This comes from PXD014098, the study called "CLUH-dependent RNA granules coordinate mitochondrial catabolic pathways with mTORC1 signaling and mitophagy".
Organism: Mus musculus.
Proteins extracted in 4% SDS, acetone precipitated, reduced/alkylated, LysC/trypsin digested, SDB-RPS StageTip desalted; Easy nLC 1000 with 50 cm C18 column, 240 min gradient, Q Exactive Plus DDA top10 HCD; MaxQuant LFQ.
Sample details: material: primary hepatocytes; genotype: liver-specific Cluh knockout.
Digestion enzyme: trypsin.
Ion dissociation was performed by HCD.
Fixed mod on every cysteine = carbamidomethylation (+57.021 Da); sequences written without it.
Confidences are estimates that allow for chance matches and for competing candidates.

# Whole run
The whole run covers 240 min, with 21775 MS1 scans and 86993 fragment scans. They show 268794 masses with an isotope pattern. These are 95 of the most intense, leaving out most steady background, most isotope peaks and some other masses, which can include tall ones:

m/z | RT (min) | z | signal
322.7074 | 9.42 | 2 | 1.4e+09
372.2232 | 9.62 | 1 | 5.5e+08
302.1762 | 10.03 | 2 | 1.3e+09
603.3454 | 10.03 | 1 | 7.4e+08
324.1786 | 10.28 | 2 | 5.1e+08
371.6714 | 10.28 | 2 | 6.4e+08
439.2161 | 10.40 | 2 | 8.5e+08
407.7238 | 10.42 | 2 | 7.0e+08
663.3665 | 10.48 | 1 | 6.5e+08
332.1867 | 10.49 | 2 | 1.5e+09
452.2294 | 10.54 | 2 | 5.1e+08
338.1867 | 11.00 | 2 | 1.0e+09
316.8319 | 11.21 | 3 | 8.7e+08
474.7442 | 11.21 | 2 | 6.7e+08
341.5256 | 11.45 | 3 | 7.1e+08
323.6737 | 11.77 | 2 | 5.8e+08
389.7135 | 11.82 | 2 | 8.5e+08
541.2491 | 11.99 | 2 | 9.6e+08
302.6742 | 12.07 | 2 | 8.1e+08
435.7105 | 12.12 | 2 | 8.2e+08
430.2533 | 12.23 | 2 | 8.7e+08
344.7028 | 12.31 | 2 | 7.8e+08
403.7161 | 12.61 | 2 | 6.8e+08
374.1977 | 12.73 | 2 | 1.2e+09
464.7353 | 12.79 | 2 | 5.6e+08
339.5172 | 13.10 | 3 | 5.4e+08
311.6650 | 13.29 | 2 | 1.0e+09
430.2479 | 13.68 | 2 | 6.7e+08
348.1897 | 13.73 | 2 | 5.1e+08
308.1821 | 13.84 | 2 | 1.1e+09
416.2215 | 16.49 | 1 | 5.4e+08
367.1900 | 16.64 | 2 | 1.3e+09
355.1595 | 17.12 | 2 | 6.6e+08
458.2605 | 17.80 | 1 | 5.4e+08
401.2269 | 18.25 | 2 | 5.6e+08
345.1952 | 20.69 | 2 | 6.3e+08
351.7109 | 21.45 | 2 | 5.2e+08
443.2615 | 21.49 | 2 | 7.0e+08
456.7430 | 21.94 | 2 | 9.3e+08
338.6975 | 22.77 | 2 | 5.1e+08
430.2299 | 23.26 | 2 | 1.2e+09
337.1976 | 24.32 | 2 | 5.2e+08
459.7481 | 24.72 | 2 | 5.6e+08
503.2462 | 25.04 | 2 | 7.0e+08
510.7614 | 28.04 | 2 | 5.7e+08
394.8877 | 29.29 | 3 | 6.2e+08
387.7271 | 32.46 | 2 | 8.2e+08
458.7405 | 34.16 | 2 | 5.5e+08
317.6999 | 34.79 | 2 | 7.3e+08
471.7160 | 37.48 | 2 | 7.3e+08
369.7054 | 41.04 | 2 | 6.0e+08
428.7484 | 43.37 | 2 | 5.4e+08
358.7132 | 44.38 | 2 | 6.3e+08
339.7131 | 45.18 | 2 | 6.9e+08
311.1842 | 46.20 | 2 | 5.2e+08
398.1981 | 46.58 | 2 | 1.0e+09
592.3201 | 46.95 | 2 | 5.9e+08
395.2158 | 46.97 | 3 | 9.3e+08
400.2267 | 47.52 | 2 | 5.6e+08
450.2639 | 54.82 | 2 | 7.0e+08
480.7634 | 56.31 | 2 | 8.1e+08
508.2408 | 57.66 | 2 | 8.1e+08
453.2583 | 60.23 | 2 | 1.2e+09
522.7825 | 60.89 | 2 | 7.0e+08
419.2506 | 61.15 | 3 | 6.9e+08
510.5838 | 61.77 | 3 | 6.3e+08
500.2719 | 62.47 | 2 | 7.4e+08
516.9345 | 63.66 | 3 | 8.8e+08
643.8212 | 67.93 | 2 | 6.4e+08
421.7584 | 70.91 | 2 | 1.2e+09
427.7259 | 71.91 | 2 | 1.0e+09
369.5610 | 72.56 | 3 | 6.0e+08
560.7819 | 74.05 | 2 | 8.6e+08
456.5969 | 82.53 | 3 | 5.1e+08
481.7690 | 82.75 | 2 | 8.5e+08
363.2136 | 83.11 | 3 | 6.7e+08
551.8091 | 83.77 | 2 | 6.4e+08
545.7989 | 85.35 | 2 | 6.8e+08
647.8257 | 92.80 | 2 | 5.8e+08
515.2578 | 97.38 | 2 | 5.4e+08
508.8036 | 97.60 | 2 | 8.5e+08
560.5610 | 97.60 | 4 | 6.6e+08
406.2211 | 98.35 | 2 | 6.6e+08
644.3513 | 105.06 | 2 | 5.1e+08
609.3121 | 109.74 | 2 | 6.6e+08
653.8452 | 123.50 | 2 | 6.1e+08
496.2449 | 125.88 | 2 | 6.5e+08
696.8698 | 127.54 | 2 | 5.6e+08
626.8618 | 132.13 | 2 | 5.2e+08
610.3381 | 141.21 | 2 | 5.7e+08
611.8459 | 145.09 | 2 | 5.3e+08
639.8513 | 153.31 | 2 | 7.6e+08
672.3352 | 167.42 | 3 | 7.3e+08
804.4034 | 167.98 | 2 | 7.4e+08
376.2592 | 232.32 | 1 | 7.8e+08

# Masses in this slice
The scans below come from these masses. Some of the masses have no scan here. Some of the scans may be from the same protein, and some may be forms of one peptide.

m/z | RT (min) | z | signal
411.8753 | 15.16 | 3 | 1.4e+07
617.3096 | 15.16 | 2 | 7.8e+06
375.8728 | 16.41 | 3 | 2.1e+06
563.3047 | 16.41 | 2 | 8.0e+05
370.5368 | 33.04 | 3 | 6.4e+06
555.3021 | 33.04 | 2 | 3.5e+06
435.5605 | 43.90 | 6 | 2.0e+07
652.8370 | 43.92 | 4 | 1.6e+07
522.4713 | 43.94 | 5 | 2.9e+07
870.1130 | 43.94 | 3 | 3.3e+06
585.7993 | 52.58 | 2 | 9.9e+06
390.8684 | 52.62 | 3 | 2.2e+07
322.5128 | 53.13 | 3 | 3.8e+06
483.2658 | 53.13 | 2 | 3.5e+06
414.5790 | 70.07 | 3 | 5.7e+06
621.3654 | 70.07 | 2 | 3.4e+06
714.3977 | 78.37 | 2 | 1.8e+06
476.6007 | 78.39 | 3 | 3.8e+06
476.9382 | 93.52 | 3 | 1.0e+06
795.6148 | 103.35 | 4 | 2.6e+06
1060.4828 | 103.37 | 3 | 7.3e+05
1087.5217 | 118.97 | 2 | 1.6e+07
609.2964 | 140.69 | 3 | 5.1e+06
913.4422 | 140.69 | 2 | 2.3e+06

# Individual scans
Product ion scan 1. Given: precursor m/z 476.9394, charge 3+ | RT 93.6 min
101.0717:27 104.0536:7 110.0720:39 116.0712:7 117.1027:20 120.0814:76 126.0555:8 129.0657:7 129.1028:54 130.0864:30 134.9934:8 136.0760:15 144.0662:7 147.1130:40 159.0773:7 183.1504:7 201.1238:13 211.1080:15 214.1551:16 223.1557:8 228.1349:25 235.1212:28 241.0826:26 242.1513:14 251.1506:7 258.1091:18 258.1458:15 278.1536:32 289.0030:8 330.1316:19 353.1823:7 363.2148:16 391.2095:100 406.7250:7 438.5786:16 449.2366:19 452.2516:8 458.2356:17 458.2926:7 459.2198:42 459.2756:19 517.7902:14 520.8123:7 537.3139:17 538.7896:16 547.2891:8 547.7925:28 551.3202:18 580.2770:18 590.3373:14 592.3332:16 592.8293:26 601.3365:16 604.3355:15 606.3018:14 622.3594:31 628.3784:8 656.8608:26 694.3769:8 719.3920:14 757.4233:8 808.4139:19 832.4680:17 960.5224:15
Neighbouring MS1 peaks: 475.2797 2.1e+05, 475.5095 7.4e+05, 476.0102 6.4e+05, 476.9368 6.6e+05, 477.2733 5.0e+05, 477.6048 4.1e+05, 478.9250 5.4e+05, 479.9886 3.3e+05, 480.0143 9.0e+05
Fragment matches: 147.1130 = y1, 278.1536 = y2, 606.3018 = y5, 719.3920 = y6, 832.4680 = y7, 960.5224 = y8, 537.3139 = y9²⁺, 601.3365 = y10²⁺, 228.1349 = b2, 129.1028 = y1-H2O, 130.0864 = y1-NH3, 592.3332 = y10-H2O²⁺, 592.8293 = y10-NH3²⁺, 656.8608 = y11-NH3²⁺, 211.1080 = b2-NH3, 452.2516 = b4-NH3, 101.0717 = imm(Q), 104.0536 = imm(M)
What it could be:
- VQQIQLLGRDMK, probability 0.99

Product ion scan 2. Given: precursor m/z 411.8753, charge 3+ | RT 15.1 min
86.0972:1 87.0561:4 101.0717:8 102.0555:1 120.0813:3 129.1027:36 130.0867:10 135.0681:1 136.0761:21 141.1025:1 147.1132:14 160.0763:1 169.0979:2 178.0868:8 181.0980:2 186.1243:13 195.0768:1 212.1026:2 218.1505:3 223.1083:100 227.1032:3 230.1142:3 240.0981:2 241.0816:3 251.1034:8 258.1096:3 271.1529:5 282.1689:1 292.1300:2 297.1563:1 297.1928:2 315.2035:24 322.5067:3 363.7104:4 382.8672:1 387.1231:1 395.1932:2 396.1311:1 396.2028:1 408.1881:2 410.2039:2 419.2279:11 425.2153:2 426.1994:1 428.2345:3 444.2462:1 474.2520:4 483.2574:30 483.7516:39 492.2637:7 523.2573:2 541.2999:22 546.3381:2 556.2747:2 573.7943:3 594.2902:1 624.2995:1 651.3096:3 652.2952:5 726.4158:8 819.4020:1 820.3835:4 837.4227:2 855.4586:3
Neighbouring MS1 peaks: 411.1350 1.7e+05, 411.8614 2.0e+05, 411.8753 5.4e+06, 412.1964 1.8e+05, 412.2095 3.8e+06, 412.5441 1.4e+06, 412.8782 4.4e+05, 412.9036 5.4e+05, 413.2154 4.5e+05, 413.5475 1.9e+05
Fragment matches: 147.1132 = y1, 218.1505 = y2, 315.2035 = y3, 444.2462 = y4, 541.2999 = y5, 271.1529 = y5²⁺, 726.4158 = y7, 363.7104 = y7²⁺, 855.4586 = y8, 428.2345 = y8²⁺, 492.2637 = y9²⁺, 573.7943 = y10²⁺, 382.8672 = y10³⁺, 251.1034 = b2, 129.1027 = y1-H2O, 130.0867 = y1-NH3, 297.1928 = y3-H2O, 419.2279 = y8-H2O²⁺, 483.2574 = y9-H2O²⁺, 483.7516 = y9-NH3²⁺, 223.1083 = a2, 141.1025 = internal PA-CO, 169.0979 = internal PA, 186.1243 = internal GK, 227.1032 = internal PE, 230.1142 = internal QE-CO, 240.0981 = internal QE-H2O, 258.1096 = internal QE, 292.1300 = internal YQ, 395.1932 = internal PEPA, 101.0717 = imm(Q), 102.0555 = imm(E), 136.0761 = imm(Y)
What it could be:
- SYQEGKPEPAK, probability 0.99

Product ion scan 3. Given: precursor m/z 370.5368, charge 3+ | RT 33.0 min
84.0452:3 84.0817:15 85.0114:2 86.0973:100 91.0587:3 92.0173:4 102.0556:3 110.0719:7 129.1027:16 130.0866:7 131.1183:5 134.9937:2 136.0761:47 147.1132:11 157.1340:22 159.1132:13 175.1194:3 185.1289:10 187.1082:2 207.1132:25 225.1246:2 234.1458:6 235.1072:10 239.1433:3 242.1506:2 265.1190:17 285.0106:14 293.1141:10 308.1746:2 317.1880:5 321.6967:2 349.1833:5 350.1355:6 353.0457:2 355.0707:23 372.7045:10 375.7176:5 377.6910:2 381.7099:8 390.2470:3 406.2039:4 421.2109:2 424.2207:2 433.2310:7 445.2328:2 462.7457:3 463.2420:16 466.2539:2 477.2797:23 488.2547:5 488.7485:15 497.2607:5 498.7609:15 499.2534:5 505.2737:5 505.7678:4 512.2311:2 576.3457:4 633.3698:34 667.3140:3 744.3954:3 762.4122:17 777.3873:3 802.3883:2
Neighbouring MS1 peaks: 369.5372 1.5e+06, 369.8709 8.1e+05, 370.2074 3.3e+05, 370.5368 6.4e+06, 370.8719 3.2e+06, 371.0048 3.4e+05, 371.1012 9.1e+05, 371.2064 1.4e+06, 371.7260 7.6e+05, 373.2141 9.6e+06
Fragment matches: 147.1132 = y1, 390.2470 = y3, 477.2797 = y4, 239.1433 = y4²⁺, 576.3457 = y5, 633.3698 = y6, 317.1880 = y6²⁺, 762.4122 = y7, 381.7099 = y7²⁺, 463.2420 = y8²⁺, 498.7609 = y9²⁺, 185.1289 = b2, 129.1027 = y1-H2O, 130.0866 = y1-NH3, 744.3954 = y7-H2O, 372.7045 = y7-H2O²⁺, 157.1340 = a2, 159.1132 = internal VS-CO, 187.1082 = internal VS, 207.1132 = internal AY-CO, 235.1072 = internal AY, 265.1190 = internal YE-CO, 293.1141 = internal YE, 350.1355 = internal YEG, 84.0452 = imm(E-H2O), 84.0817 = imm(K-NH3), 86.0973 = imm(L/I), 102.0556 = imm(E), 136.0761 = imm(Y)
What it could be:
- LAYEGVSSRK, probability 0.99

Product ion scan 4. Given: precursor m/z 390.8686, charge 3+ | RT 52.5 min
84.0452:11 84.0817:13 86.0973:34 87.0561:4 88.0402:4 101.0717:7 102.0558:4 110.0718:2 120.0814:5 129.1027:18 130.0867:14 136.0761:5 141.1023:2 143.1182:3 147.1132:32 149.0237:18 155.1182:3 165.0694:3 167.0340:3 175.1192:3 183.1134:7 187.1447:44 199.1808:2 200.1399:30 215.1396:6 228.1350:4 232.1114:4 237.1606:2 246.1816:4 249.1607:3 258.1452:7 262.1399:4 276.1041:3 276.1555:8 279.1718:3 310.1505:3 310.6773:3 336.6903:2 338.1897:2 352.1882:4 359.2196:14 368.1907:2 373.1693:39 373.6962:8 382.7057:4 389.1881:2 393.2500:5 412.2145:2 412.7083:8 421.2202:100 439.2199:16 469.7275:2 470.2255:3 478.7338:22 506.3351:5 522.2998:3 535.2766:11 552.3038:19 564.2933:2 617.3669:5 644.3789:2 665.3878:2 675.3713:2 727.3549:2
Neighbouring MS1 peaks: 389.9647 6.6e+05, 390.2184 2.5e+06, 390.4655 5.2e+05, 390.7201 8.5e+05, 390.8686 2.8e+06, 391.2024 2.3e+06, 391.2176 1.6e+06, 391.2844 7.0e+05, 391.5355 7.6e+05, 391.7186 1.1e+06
Fragment matches: 175.1192 = y1, 421.2202 = y6²⁺, 478.7338 = y7²⁺, 535.2766 = y8²⁺, 215.1396 = b2, 373.6962 = b6²⁺, 564.2933 = y4-NH3, 727.3549 = y5-NH3, 412.2145 = y6-H2O²⁺, 412.7083 = y6-NH3²⁺, 469.7275 = y7-H2O²⁺, 470.2255 = y7-NH3²⁺, 187.1447 = a2, 86.0973 = imm(L/I), 88.0402 = imm(D), 136.0761 = imm(Y)
What it could be:
- TLDPYRYSR, probability 0.99

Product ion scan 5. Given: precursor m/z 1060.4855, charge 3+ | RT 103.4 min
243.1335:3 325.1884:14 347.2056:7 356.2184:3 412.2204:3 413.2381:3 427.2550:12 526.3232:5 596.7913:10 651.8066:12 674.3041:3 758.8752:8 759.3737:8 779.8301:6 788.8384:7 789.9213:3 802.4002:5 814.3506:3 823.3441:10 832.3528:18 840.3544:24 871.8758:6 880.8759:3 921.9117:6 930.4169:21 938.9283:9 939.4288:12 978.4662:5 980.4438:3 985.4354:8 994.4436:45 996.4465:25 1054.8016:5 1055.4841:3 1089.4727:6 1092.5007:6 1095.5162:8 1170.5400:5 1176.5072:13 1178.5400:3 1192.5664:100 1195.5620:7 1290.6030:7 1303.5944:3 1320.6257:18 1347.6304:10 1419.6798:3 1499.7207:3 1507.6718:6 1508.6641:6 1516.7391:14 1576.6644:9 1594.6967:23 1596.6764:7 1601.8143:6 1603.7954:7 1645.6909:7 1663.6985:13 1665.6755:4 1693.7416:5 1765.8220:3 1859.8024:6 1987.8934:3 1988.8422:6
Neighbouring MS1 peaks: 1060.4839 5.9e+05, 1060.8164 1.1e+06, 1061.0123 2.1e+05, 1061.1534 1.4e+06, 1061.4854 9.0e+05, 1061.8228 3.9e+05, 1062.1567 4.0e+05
Fragment matches: 840.3544 = y7, 939.4288 = y8, 996.4465 = y9, 1095.5162 = y10, 1192.5664 = y11, 596.7913 = y11²⁺, 1320.6257 = y12, 1419.6798 = y13, 1516.7391 = y14, 758.8752 = y14²⁺, 1603.7954 = y15, 802.4002 = y15²⁺, 1178.5400 = y22²⁺, 1089.4727 = b11, 1176.5072 = b12, 1576.6644 = b16, 788.8384 = b16²⁺, 1663.6985 = b17, 832.3528 = b17²⁺, 880.8759 = b18²⁺, 1859.8024 = b19, 930.4169 = b19²⁺, 1987.8934 = b20, 994.4436 = b20²⁺, 1092.5007 = b22²⁺, 1170.5400 = b24²⁺, 1303.5944 = y12-NH3, 651.8066 = y12-H2O²⁺, 1499.7207 = y14-NH3, 779.8301 = b16-H2O²⁺, 1645.6909 = b17-H2O, 823.3441 = b17-H2O²⁺, 871.8758 = b18-H2O²⁺, 921.9117 = b19-NH3²⁺, 985.4354 = b20-H2O²⁺, 1054.8016 = prec-NH3³⁺, 325.1884 = internal PVQ, 412.2204 = internal SPVQ, 759.3737 = y14²⁺ iso1
What it could be:
- ASGASDTPHHQSPSSESPVQPVGVGVCSMMR, probability 0.90

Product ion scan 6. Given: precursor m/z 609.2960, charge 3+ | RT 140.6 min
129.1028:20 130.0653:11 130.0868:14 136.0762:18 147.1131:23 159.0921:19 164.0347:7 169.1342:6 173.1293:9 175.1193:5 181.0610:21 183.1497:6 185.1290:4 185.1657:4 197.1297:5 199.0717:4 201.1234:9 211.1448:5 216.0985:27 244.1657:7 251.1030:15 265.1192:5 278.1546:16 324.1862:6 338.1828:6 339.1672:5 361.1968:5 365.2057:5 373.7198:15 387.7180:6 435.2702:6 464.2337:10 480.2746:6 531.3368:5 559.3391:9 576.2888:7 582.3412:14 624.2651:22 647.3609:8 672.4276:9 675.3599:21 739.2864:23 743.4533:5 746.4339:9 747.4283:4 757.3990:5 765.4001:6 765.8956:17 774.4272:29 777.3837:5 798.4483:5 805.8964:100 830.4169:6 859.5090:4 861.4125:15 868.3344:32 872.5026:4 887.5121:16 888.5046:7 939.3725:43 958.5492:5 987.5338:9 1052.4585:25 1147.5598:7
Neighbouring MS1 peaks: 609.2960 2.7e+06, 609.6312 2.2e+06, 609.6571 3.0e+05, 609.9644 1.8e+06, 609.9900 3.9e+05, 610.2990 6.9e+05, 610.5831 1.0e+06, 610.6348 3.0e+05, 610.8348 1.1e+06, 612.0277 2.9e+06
Fragment matches: 147.1131 = y1, 278.1546 = y2, 464.2337 = y3, 624.2651 = y4, 739.2864 = y5, 868.3344 = y6, 939.3725 = y7, 1052.4585 = y8, 777.3837 = y12²⁺, 805.8964 = y13²⁺, 216.0985 = b2, 576.2888 = b5, 675.3599 = b6, 338.1828 = b6²⁺, 774.4272 = b7, 387.7180 = b7²⁺, 887.5121 = b8, 958.5492 = b9, 129.1028 = y1-H2O, 130.0868 = y1-NH3, 861.4125 = y14-NH3²⁺, 199.0717 = b2-NH3, 757.3990 = b7-NH3, 647.3609 = a6, 746.4339 = a7, 185.1290 = internal LA, 361.1968 = internal GFR, 159.0921 = imm(W)
What it could be:
- SQGFRVVLAEDCWMK, probability 0.99

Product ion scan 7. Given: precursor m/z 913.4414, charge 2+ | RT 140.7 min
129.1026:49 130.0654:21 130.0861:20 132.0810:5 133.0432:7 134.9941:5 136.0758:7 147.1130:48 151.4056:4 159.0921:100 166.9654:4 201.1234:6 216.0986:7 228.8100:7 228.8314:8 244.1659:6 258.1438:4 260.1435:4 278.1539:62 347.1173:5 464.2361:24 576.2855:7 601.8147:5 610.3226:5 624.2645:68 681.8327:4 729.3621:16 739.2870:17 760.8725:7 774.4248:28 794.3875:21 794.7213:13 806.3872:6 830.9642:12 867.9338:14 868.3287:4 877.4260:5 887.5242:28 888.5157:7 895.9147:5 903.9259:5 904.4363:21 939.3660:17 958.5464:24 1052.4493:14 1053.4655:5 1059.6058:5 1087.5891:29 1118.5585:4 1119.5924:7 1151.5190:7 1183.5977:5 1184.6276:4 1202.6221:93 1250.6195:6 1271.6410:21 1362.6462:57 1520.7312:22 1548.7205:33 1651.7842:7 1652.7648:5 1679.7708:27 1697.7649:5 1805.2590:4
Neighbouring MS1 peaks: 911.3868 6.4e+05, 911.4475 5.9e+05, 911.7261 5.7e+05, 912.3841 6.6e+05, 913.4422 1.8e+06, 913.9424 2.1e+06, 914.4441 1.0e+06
Same neutral mass as scan 6, in a different charge state and at about the same time. Shared peaks include scan 6's y1, y2, y3, y4, y5, y6, y7 and y8.
Fragment matches: 147.1130 = y1, 278.1539 = y2, 464.2361 = y3, 624.2645 = y4, 739.2870 = y5, 868.3287 = y6, 939.3660 = y7, 1052.4493 = y8, 1151.5190 = y9, 216.0986 = b2, 576.2855 = b5, 774.4248 = b7, 887.5242 = b8, 958.5464 = b9, 1087.5891 = b10, 1202.6221 = b11, 601.8147 = b11²⁺, 1362.6462 = b12, 681.8327 = b12²⁺, 1548.7205 = b13, 1679.7708 = b14, 129.1026 = y1-H2O, 130.0861 = y1-NH3, 260.1435 = y2-H2O, 1184.6276 = b11-H2O, 1520.7312 = a13, 904.4363 = prec-H2O²⁺, 347.1173 = internal CW, 133.0432 = imm(C(cam)), 159.0921 = imm(W)
What it could be:
- SQGFRVVLAEDCWMK, probability 0.99

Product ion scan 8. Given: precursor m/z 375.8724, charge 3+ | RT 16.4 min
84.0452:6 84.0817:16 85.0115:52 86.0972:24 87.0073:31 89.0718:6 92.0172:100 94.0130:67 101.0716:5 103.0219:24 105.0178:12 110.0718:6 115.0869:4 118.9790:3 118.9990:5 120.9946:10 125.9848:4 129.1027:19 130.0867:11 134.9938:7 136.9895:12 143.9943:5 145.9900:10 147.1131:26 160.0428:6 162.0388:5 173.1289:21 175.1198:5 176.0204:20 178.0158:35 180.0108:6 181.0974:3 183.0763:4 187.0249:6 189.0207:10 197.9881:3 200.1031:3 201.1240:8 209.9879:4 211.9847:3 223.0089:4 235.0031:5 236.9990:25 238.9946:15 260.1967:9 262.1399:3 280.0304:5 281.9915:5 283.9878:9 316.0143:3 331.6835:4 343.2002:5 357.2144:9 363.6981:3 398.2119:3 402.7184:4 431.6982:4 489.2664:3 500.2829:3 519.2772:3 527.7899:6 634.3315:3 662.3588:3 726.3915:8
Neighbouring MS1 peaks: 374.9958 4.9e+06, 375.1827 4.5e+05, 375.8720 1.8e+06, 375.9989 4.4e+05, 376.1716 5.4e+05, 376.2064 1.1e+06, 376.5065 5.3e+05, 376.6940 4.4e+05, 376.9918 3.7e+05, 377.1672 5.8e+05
Fragment matches: 147.1131 = y1, 398.2119 = y3, 726.3915 = y6, 363.6981 = y6²⁺, 527.7899 = y9²⁺, 200.1031 = b2, 129.1027 = y1-H2O, 130.0867 = y1-NH3, 519.2772 = y9-NH3²⁺, 183.0763 = b2-NH3, 84.0452 = imm(Q-NH3), 84.0817 = imm(K-NH3), 86.0972 = imm(L/I), 101.0716 = imm(Q), 110.0718 = imm(H)
What it could be:
- AQTVSQINHK, probability 0.90

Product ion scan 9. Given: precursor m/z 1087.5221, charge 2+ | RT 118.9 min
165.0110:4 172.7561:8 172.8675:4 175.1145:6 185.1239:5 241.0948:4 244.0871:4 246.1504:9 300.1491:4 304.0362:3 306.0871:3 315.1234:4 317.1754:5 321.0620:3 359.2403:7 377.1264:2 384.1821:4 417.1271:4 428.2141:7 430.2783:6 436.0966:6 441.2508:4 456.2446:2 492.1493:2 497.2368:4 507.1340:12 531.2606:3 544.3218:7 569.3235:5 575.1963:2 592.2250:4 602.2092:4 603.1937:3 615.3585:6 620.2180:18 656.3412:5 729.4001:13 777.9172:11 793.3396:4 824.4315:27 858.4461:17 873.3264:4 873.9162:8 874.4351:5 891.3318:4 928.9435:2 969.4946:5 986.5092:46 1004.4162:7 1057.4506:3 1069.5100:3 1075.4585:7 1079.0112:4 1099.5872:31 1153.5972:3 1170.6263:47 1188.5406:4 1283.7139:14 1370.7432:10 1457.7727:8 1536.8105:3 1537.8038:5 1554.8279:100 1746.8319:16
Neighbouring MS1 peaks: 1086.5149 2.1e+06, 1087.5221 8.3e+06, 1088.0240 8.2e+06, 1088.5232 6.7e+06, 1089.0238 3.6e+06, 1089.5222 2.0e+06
Fragment matches: none
What it could be: unknown

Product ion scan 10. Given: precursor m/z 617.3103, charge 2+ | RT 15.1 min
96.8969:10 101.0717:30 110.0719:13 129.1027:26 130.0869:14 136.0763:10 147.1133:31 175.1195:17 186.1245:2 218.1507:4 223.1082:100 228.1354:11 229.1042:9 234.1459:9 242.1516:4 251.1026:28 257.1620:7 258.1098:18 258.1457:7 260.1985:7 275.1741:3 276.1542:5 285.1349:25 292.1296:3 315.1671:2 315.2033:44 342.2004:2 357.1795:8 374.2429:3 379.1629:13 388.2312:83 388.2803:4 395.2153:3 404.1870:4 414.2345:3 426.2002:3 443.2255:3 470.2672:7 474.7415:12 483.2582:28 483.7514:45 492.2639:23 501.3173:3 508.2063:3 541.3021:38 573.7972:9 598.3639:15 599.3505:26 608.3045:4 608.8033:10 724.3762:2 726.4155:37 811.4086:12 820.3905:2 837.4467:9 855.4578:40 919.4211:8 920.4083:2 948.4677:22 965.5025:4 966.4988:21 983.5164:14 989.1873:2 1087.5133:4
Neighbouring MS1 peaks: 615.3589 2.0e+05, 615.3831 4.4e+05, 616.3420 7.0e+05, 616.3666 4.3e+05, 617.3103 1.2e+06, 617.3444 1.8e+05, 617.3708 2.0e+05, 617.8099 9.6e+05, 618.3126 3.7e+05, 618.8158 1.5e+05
The same neutral mass as scan 2, in a different charge state and at about the same time. Shared peaks include that scan's y1, y2, y3, y5, y7, y8, y9²⁺ and y10²⁺.
Fragment matches: 147.1133 = y1, 218.1507 = y2, 315.2033 = y3, 541.3021 = y5, 726.4155 = y7, 855.4578 = y8, 983.5164 = y9, 492.2639 = y9²⁺, 573.7972 = y10²⁺, 251.1026 = b2, 379.1629 = b3, 508.2063 = b4, 919.4211 = b8, 1087.5133 = b10, 129.1027 = y1-H2O, 130.0869 = y1-NH3, 837.4467 = y8-H2O, 965.5025 = y9-H2O, 966.4988 = y9-NH3, 483.2582 = y9-H2O²⁺, 483.7514 = y9-NH3²⁺, 223.1082 = a2, 608.3045 = prec-H2O²⁺, 608.8033 = prec-NH3²⁺, 186.1245 = internal GK, 258.1098 = internal QE, 292.1296 = internal YQ, 315.1671 = internal EGK, 443.2255 = internal QEGK, 101.0717 = imm(Q), 136.0763 = imm(Y)
What it could be:
- SYQEGKPEPAK, probability 0.99

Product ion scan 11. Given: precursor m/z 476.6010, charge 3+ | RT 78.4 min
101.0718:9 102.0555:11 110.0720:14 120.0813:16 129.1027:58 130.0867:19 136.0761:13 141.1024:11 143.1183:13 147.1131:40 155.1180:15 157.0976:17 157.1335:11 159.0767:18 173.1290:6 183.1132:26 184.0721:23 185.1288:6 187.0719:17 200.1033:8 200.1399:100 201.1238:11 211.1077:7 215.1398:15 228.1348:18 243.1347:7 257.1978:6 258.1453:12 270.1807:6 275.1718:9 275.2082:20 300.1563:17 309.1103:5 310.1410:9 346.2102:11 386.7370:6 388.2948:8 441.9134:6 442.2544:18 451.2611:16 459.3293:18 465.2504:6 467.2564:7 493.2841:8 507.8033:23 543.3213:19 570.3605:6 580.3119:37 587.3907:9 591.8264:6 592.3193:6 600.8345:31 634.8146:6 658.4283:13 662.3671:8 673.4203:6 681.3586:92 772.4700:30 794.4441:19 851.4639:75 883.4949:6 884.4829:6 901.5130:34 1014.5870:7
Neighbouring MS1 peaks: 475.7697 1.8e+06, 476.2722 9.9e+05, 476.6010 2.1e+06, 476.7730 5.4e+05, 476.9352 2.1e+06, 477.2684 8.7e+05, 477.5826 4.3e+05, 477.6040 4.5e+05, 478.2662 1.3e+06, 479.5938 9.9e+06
Fragment matches: 147.1131 = y1, 275.2082 = y2, 388.2948 = y3, 459.3293 = y4, 587.3907 = y5, 658.4283 = y6, 772.4700 = y7, 386.7370 = y7²⁺, 901.5130 = y8, 451.2611 = y8²⁺, 1014.5870 = y9, 507.8033 = y9²⁺, 543.3213 = y10²⁺, 600.8345 = y11²⁺, 228.1348 = b2, 129.1027 = y1-H2O, 130.0867 = y1-NH3, 257.1978 = y2-H2O, 570.3605 = y5-NH3, 883.4949 = y8-H2O, 884.4829 = y8-NH3, 442.2544 = y8-H2O²⁺, 591.8264 = y11-H2O²⁺, 592.3193 = y11-NH3²⁺, 211.1077 = b2-NH3, 200.1399 = a2, 157.1335 = internal AL-CO, 159.0767 = internal DA-CO, 185.1288 = internal AL, 187.0719 = internal DA, 200.1033 = internal AQ, 215.1398 = internal LE-CO, 243.1347 = internal LE, 300.1563 = internal LDA, 101.0718 = imm(Q), 102.0555 = imm(E)
What it could be:
- NLDALENAQAIKK, probability 0.99

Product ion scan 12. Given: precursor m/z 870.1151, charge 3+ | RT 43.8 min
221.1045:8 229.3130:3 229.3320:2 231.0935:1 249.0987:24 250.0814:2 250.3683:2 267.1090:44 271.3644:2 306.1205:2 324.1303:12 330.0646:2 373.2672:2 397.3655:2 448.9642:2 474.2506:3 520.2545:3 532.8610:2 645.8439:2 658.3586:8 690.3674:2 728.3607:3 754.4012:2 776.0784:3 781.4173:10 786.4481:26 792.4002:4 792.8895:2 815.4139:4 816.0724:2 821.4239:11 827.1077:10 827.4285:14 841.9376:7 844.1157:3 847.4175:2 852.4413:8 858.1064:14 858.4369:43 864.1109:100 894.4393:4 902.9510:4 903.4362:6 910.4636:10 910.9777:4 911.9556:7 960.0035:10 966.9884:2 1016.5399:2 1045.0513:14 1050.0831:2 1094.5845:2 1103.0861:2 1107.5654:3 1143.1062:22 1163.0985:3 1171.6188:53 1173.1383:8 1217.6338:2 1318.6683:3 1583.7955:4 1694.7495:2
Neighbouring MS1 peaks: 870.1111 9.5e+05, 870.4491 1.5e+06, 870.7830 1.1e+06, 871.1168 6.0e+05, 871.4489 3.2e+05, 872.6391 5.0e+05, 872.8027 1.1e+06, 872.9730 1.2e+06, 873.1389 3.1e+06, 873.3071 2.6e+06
Fragment matches: 658.3586 = y5, 786.4481 = y6, 1217.6338 = y10, 1318.6683 = y11, 728.3607 = y12²⁺, 1583.7955 = y14, 792.4002 = y14²⁺, 841.9376 = y15²⁺, 910.4636 = y16²⁺, 960.0035 = y17²⁺, 1016.5399 = y18²⁺, 1045.0513 = y19²⁺, 1094.5845 = y20²⁺, 1143.1062 = y21²⁺, 1171.6188 = y22²⁺, 781.4173 = y22³⁺, 827.1077 = y23³⁺, 267.1090 = b2, 324.1303 = b3, 520.2545 = b5, 690.3674 = b7, 645.8439 = b13²⁺, 911.9556 = b18²⁺, 1163.0985 = y22-NH3²⁺, 249.0987 = b2-H2O, 306.1205 = b3-H2O, 902.9510 = b18-H2O²⁺, 903.4362 = b18-NH3²⁺, 966.9884 = b19-H2O²⁺, 864.1109 = prec-H2O³⁺
What it could be:
- EHGPVGLVHVGAHTNTTDKPREEK, probability 0.99

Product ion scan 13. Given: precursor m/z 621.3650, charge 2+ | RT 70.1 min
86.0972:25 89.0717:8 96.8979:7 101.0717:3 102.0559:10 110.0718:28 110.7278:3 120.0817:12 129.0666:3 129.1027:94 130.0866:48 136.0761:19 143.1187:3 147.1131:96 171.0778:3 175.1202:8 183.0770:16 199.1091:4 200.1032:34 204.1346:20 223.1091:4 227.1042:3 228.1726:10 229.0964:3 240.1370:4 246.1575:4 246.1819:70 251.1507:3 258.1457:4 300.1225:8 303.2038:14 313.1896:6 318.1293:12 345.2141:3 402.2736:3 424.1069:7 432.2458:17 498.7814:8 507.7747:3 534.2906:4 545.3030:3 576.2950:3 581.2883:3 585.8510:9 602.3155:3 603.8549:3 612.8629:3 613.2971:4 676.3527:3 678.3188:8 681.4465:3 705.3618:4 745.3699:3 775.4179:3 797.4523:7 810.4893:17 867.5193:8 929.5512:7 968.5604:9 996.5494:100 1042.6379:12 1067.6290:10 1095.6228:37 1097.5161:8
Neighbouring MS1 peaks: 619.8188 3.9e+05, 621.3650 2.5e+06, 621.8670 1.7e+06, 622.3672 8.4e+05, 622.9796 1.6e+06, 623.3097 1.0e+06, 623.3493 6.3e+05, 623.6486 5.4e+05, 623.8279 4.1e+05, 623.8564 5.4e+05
Fragment matches: 147.1131 = y1, 246.1819 = y2, 432.2458 = y4, 929.5512 = y8, 1042.6379 = y9, 585.8510 = y10²⁺, 200.1032 = b2, 313.1896 = b3, 681.4465 = b6, 810.4893 = b7, 867.5193 = b8, 996.5494 = b9, 498.7814 = b9²⁺, 1095.6228 = b10, 129.1027 = y1-H2O, 130.0866 = y1-NH3, 228.1726 = y2-H2O, 183.0770 = b2-NH3, 968.5604 = a9, 1067.6290 = a10, 612.8629 = prec-NH3²⁺, 86.0972 = imm(L/I), 101.0717 = imm(Q), 102.0559 = imm(E)
What it could be:
- AQLLRVEGEVK, probability 0.99

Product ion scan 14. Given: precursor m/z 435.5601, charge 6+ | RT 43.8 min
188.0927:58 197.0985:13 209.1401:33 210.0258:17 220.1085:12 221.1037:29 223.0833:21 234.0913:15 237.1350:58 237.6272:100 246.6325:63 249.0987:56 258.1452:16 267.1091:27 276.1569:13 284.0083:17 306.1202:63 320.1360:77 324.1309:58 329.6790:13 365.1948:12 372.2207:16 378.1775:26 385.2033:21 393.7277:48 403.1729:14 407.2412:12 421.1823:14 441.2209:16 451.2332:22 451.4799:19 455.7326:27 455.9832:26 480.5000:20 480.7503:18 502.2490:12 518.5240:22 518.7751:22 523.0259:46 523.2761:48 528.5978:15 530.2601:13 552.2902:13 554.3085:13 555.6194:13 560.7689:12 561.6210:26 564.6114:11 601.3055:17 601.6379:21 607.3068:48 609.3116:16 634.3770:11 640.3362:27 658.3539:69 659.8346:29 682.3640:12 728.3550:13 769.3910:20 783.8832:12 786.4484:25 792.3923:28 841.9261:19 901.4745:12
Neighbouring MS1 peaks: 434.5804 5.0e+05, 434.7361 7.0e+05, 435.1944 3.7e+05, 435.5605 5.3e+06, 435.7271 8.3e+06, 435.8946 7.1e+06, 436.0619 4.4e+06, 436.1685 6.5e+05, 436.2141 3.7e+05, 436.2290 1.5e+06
The same neutral mass as scan 12, in a different charge state and at about the same time. Recurring here: scan 12's b2, b3, y5, y6, y12²⁺, y14²⁺ and y15²⁺.
Fragment matches: 276.1569 = y2, 658.3539 = y5, 329.6790 = y5²⁺, 786.4484 = y6, 393.7277 = y6²⁺, 901.4745 = y7, 552.2902 = y9²⁺, 609.3116 = y10²⁺, 659.8346 = y11²⁺, 728.3550 = y12²⁺, 792.3923 = y14²⁺, 528.5978 = y14³⁺, 841.9261 = y15²⁺, 561.6210 = y15³⁺, 607.3068 = y16³⁺, 640.3362 = y17³⁺, 267.1091 = b2, 324.1309 = b3, 421.1823 = b4, 258.1452 = y2-H2O, 783.8832 = y14-NH3²⁺, 249.0987 = b2-H2O, 306.1202 = b3-H2O, 403.1729 = b4-H2O, 209.1401 = internal VH-CO, 237.1350 = internal VH, 365.1948 = internal HVGA, 407.2412 = internal GLVH
What it could be:
- EHGPVGLVHVGAHTNTTDKPREEK, probability 0.99

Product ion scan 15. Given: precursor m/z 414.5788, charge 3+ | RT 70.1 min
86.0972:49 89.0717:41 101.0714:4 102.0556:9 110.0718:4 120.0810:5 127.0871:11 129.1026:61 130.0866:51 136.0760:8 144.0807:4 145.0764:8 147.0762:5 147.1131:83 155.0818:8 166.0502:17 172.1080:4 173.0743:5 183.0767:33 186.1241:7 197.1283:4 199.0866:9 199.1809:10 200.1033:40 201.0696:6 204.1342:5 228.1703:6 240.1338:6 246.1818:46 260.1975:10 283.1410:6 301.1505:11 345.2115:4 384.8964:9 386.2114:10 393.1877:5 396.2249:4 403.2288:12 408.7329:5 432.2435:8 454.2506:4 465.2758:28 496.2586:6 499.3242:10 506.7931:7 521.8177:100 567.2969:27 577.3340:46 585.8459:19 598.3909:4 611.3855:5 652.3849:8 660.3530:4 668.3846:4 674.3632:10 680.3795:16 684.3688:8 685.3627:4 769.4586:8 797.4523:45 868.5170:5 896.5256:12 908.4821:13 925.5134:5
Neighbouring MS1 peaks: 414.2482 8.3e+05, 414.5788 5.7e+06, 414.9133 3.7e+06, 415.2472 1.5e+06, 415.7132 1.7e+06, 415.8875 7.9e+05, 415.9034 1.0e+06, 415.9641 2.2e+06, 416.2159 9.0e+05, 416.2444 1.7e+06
Same neutral mass as scan 13, at another charge and at about the same time. The peaks in common include scan 13's b2, y1, y2, y4 and y10²⁺.
Fragment matches: 147.1131 = y1, 246.1818 = y2, 432.2435 = y4, 660.3530 = y6, 408.7329 = y7²⁺, 465.2758 = y8²⁺, 521.8177 = y9²⁺, 585.8459 = y10²⁺, 200.1033 = b2, 129.1026 = y1-H2O, 130.0866 = y1-NH3, 228.1703 = y2-H2O, 577.3340 = y10-NH3²⁺, 183.0767 = b2-NH3, 172.1080 = a2, 86.0972 = imm(L/I), 101.0714 = imm(Q), 102.0556 = imm(E)
What it could be:
- AQLLRVEGEVK, probability 0.99

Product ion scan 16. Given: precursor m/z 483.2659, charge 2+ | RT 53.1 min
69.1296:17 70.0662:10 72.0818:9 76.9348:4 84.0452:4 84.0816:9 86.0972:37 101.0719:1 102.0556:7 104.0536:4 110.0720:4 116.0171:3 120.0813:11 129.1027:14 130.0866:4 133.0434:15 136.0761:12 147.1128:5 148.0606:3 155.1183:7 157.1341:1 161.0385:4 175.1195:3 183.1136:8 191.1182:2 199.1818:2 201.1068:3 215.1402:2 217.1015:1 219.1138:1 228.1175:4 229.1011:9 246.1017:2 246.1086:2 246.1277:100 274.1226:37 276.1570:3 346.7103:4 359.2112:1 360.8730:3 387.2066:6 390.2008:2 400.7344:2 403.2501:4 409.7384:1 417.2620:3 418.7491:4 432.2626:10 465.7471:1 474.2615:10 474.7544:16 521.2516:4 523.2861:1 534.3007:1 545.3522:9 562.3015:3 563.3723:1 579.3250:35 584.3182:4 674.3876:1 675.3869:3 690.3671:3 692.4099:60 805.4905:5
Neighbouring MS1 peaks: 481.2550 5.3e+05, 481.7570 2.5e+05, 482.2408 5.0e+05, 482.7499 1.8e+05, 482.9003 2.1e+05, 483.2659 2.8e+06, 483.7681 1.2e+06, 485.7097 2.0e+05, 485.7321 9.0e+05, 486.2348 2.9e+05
Fragment matches: 148.0606 = y1, 276.1570 = y2, 432.2626 = y3, 579.3250 = y4, 692.4099 = y5, 346.7103 = y5²⁺, 805.4905 = y6, 403.2501 = y6²⁺, 274.1226 = b2, 387.2066 = b3, 409.7384 = b6²⁺, 562.3015 = y4-NH3, 675.3869 = y5-NH3, 400.7344 = b6-H2O²⁺, 133.0434 = a1, 246.1277 = a2, 359.2112 = a3, 474.2615 = prec-H2O²⁺, 474.7544 = prec-NH3²⁺, 417.2620 = internal IFR, 545.3522 = internal IFRK, 84.0452 = imm(E-H2O), 84.0816 = imm(K-NH3), 86.0972 = imm(L/I), 102.0556 = imm(E), 120.0813 = imm(F)
What it could be:
- CLIFRKE, probability 0.99

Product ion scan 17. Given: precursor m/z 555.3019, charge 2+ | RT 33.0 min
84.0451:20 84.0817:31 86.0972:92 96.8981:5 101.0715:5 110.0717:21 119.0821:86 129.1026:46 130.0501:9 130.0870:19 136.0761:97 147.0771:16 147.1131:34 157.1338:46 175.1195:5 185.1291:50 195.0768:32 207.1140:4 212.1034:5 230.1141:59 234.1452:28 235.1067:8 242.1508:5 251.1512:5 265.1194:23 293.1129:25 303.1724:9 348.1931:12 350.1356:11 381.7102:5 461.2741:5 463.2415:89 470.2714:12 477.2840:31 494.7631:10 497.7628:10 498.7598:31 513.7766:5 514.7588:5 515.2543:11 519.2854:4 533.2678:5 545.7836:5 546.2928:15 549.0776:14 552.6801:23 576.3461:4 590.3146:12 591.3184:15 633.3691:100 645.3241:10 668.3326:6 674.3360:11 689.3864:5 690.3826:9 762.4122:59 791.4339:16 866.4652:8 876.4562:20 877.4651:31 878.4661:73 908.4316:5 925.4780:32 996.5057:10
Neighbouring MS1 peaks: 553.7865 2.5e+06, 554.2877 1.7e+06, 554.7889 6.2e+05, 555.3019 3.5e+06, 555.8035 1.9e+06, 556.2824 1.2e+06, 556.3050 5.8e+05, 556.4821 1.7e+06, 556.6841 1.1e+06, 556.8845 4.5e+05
Same neutral mass as scan 3, at another charge and at about the same time. The peaks in common include that scan's y1, y4, y5, y6, y7, y7²⁺, y8²⁺ and y9²⁺.
Fragment matches: 147.1131 = y1, 477.2840 = y4, 576.3461 = y5, 633.3691 = y6, 762.4122 = y7, 381.7102 = y7²⁺, 925.4780 = y8, 463.2415 = y8²⁺, 996.5057 = y9, 498.7598 = y9²⁺, 185.1291 = b2, 348.1931 = b3, 129.1026 = y1-H2O, 130.0870 = y1-NH3, 157.1338 = a2, 546.2928 = prec-H2O²⁺, 207.1140 = internal AY-CO, 235.1067 = internal AY, 265.1194 = internal YE-CO, 293.1129 = internal YE, 350.1356 = internal YEG, 84.0451 = imm(E-H2O), 84.0817 = imm(K-NH3), 86.0972 = imm(L/I), 136.0761 = imm(Y)
What it could be:
- LAYEGVSSRK, probability 0.98
Likely also present: TQSTVENLSK, 2+, precursor 553.79. Ions: 230.1141 = b2, 234.1452 = y2, 461.2741 = y4, 590.3146 = y5, 689.3864 = y6, 877.4651 = y8

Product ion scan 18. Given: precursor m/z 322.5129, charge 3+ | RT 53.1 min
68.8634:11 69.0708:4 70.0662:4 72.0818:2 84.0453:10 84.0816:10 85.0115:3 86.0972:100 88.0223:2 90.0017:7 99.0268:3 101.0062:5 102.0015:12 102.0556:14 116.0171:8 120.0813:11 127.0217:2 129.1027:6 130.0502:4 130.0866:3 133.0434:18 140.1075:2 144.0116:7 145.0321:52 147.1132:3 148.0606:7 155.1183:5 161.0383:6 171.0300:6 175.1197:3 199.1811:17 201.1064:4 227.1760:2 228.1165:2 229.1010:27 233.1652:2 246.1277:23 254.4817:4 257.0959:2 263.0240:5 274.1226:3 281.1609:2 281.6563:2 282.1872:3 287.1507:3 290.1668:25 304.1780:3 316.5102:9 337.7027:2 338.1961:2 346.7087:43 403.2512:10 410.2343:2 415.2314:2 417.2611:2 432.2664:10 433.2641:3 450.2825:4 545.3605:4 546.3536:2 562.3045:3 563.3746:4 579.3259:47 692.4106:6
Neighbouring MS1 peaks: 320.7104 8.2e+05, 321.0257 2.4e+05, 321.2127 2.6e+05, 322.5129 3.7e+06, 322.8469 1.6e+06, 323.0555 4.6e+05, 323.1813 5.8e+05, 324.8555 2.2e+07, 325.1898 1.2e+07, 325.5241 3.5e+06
Same neutral mass as scan 16, in a different charge state and at about the same time. Shared peaks include that scan's b2, y1, y4, y5, y5²⁺ and y6²⁺.
Fragment matches: 148.0606 = y1, 579.3259 = y4, 290.1668 = y4²⁺, 692.4106 = y5, 346.7087 = y5²⁺, 403.2512 = y6²⁺, 274.1226 = b2, 130.0502 = y1-H2O, 415.2314 = y3-NH3, 562.3045 = y4-NH3, 281.1609 = y4-H2O²⁺, 281.6563 = y4-NH3²⁺, 337.7027 = y5-H2O²⁺, 338.1961 = y5-NH3²⁺, 133.0434 = a1, 246.1277 = a2, 316.5102 = prec-H2O³⁺, 199.1811 = internal LI-CO, 227.1760 = internal LI, 304.1780 = internal FR, 417.2611 = internal IFR, 545.3605 = internal IFRK, 84.0453 = imm(E-H2O), 84.0816 = imm(K-NH3), 86.0972 = imm(L/I), 102.0556 = imm(E), 120.0813 = imm(F)
What it could be:
- CLIFRKE, probability 0.99

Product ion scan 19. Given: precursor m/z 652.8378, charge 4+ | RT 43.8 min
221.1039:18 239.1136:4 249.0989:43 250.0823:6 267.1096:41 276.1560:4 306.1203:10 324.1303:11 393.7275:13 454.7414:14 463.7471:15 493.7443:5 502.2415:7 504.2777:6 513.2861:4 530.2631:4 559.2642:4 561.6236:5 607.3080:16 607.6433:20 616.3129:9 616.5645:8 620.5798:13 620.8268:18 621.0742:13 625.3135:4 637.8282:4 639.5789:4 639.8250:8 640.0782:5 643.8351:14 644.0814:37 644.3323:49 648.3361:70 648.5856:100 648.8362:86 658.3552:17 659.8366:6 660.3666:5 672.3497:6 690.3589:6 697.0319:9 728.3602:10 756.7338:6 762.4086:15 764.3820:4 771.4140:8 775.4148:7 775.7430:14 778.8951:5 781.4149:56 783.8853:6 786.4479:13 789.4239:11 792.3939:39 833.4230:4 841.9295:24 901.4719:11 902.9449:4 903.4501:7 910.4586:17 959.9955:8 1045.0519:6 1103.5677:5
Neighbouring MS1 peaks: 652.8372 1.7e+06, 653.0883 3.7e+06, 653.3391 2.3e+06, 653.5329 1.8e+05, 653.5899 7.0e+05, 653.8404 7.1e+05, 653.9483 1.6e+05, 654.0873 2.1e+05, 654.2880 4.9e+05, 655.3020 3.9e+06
The same neutral mass as scan 12, in a different charge state and at about the same time. Recurring here: scan 12's y6, y12²⁺, y14²⁺, y15²⁺, y16²⁺, y17²⁺, y19²⁺ and y22³⁺.
Fragment matches: 276.1560 = y2, 658.3552 = y5, 786.4479 = y6, 393.7275 = y6²⁺, 901.4719 = y7, 1103.5677 = y9, 659.8366 = y11²⁺, 728.3602 = y12²⁺, 792.3939 = y14²⁺, 841.9295 = y15²⁺, 561.6236 = y15³⁺, 910.4586 = y16²⁺, 607.3080 = y16³⁺, 959.9955 = y17²⁺, 1045.0519 = y19²⁺, 697.0319 = y19³⁺, 762.4086 = y21³⁺, 781.4149 = y22³⁺, 620.5798 = y23⁴⁺, 267.1096 = b2, 324.1303 = b3, 690.3589 = b7, 789.4239 = b8, 463.7471 = b9²⁺, 513.2861 = b10²⁺, 783.8853 = y14-NH3²⁺, 833.4230 = y15-NH3²⁺, 249.0989 = b2-H2O, 306.1203 = b3-H2O, 502.2415 = b5-H2O, 559.2642 = b6-H2O, 672.3497 = b7-H2O, 771.4140 = b8-H2O, 454.7414 = b9-H2O²⁺, 504.2777 = b10-H2O²⁺, 902.9449 = b18-H2O²⁺, 239.1136 = a2, 648.3361 = prec-H2O⁴⁺, 648.5856 = prec-NH3⁴⁺, 607.6433 = y16³⁺ iso1, 620.8268 = y23⁴⁺ iso1, 621.0742 = y23⁴⁺ iso2, 648.8362 = prec-NH3⁴⁺ iso1, 903.4501 = b18-H2O²⁺ iso1
What it could be:
- EHGPVGLVHVGAHTNTTDKPREEK, probability 0.99

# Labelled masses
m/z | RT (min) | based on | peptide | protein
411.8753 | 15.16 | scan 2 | SYQEGKPEPAK | Sdhaf4
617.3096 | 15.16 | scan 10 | SYQEGKPEPAK | Sdhaf4
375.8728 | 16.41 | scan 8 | AQTVSQINHK | Gopc
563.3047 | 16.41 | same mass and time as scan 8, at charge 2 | AQTVSQINHK | Gopc
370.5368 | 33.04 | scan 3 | LAYEGVSSRK | Nlrx1
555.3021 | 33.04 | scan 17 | LAYEGVSSRK | Nlrx1
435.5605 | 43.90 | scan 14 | EHGPVGLVHVGAHTNTTDKPREEK | Agmat
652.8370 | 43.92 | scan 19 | EHGPVGLVHVGAHTNTTDKPREEK | Agmat
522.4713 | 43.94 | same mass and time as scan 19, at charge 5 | EHGPVGLVHVGAHTNTTDKPREEK | Agmat
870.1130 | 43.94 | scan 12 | EHGPVGLVHVGAHTNTTDKPREEK | Agmat
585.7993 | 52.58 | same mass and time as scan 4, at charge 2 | TLDPYRYSR | Agmat
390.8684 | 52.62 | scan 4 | TLDPYRYSR | Agmat
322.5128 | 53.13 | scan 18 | CLIFRKE | Mettl26
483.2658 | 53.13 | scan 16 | CLIFRKE | Mettl26
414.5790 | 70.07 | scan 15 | AQLLRVEGEVK | Nlrx1
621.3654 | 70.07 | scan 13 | AQLLRVEGEVK | Nlrx1
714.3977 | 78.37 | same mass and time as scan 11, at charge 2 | NLDALENAQAIKK | Nlrx1
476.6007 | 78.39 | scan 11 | NLDALENAQAIKK | Nlrx1
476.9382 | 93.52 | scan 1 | VQQIQLLGRDMK | Gopc
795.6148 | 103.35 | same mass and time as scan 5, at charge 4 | ASGASDTPHHQSPSSESPVQPVGVGVCSMMR | Agmat
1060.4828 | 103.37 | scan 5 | ASGASDTPHHQSPSSESPVQPVGVGVCSMMR | Agmat
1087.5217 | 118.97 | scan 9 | unlabelled | -
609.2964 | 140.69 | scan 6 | SQGFRVVLAEDCWMK | Agmat
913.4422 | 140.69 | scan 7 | SQGFRVVLAEDCWMK | Agmat

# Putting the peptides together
- Scans 1 and 8: 2 peptides of Golgi-associated PDZ and coiled-coil motif-containing protein (Gopc, Q8BH60). These scans cover residues 85-94 and 219-230 of its 463 residues.
- Scans 3, 11, 13, 15 and 17: 3 peptides of NLR family member X1 (Nlrx1, Q3TL44). These scans cover residues 432-441, 648-660 and 954-964 of its 975 residues.
- Scans 4, 5, 6, 7, 12, 14 and 19: 4 peptides of Guanidino acid hydrolase, mitochondrial (Agmat, A2AS89). These scans cover residues 37-67, 181-204 and 236-259 of its 358 residues.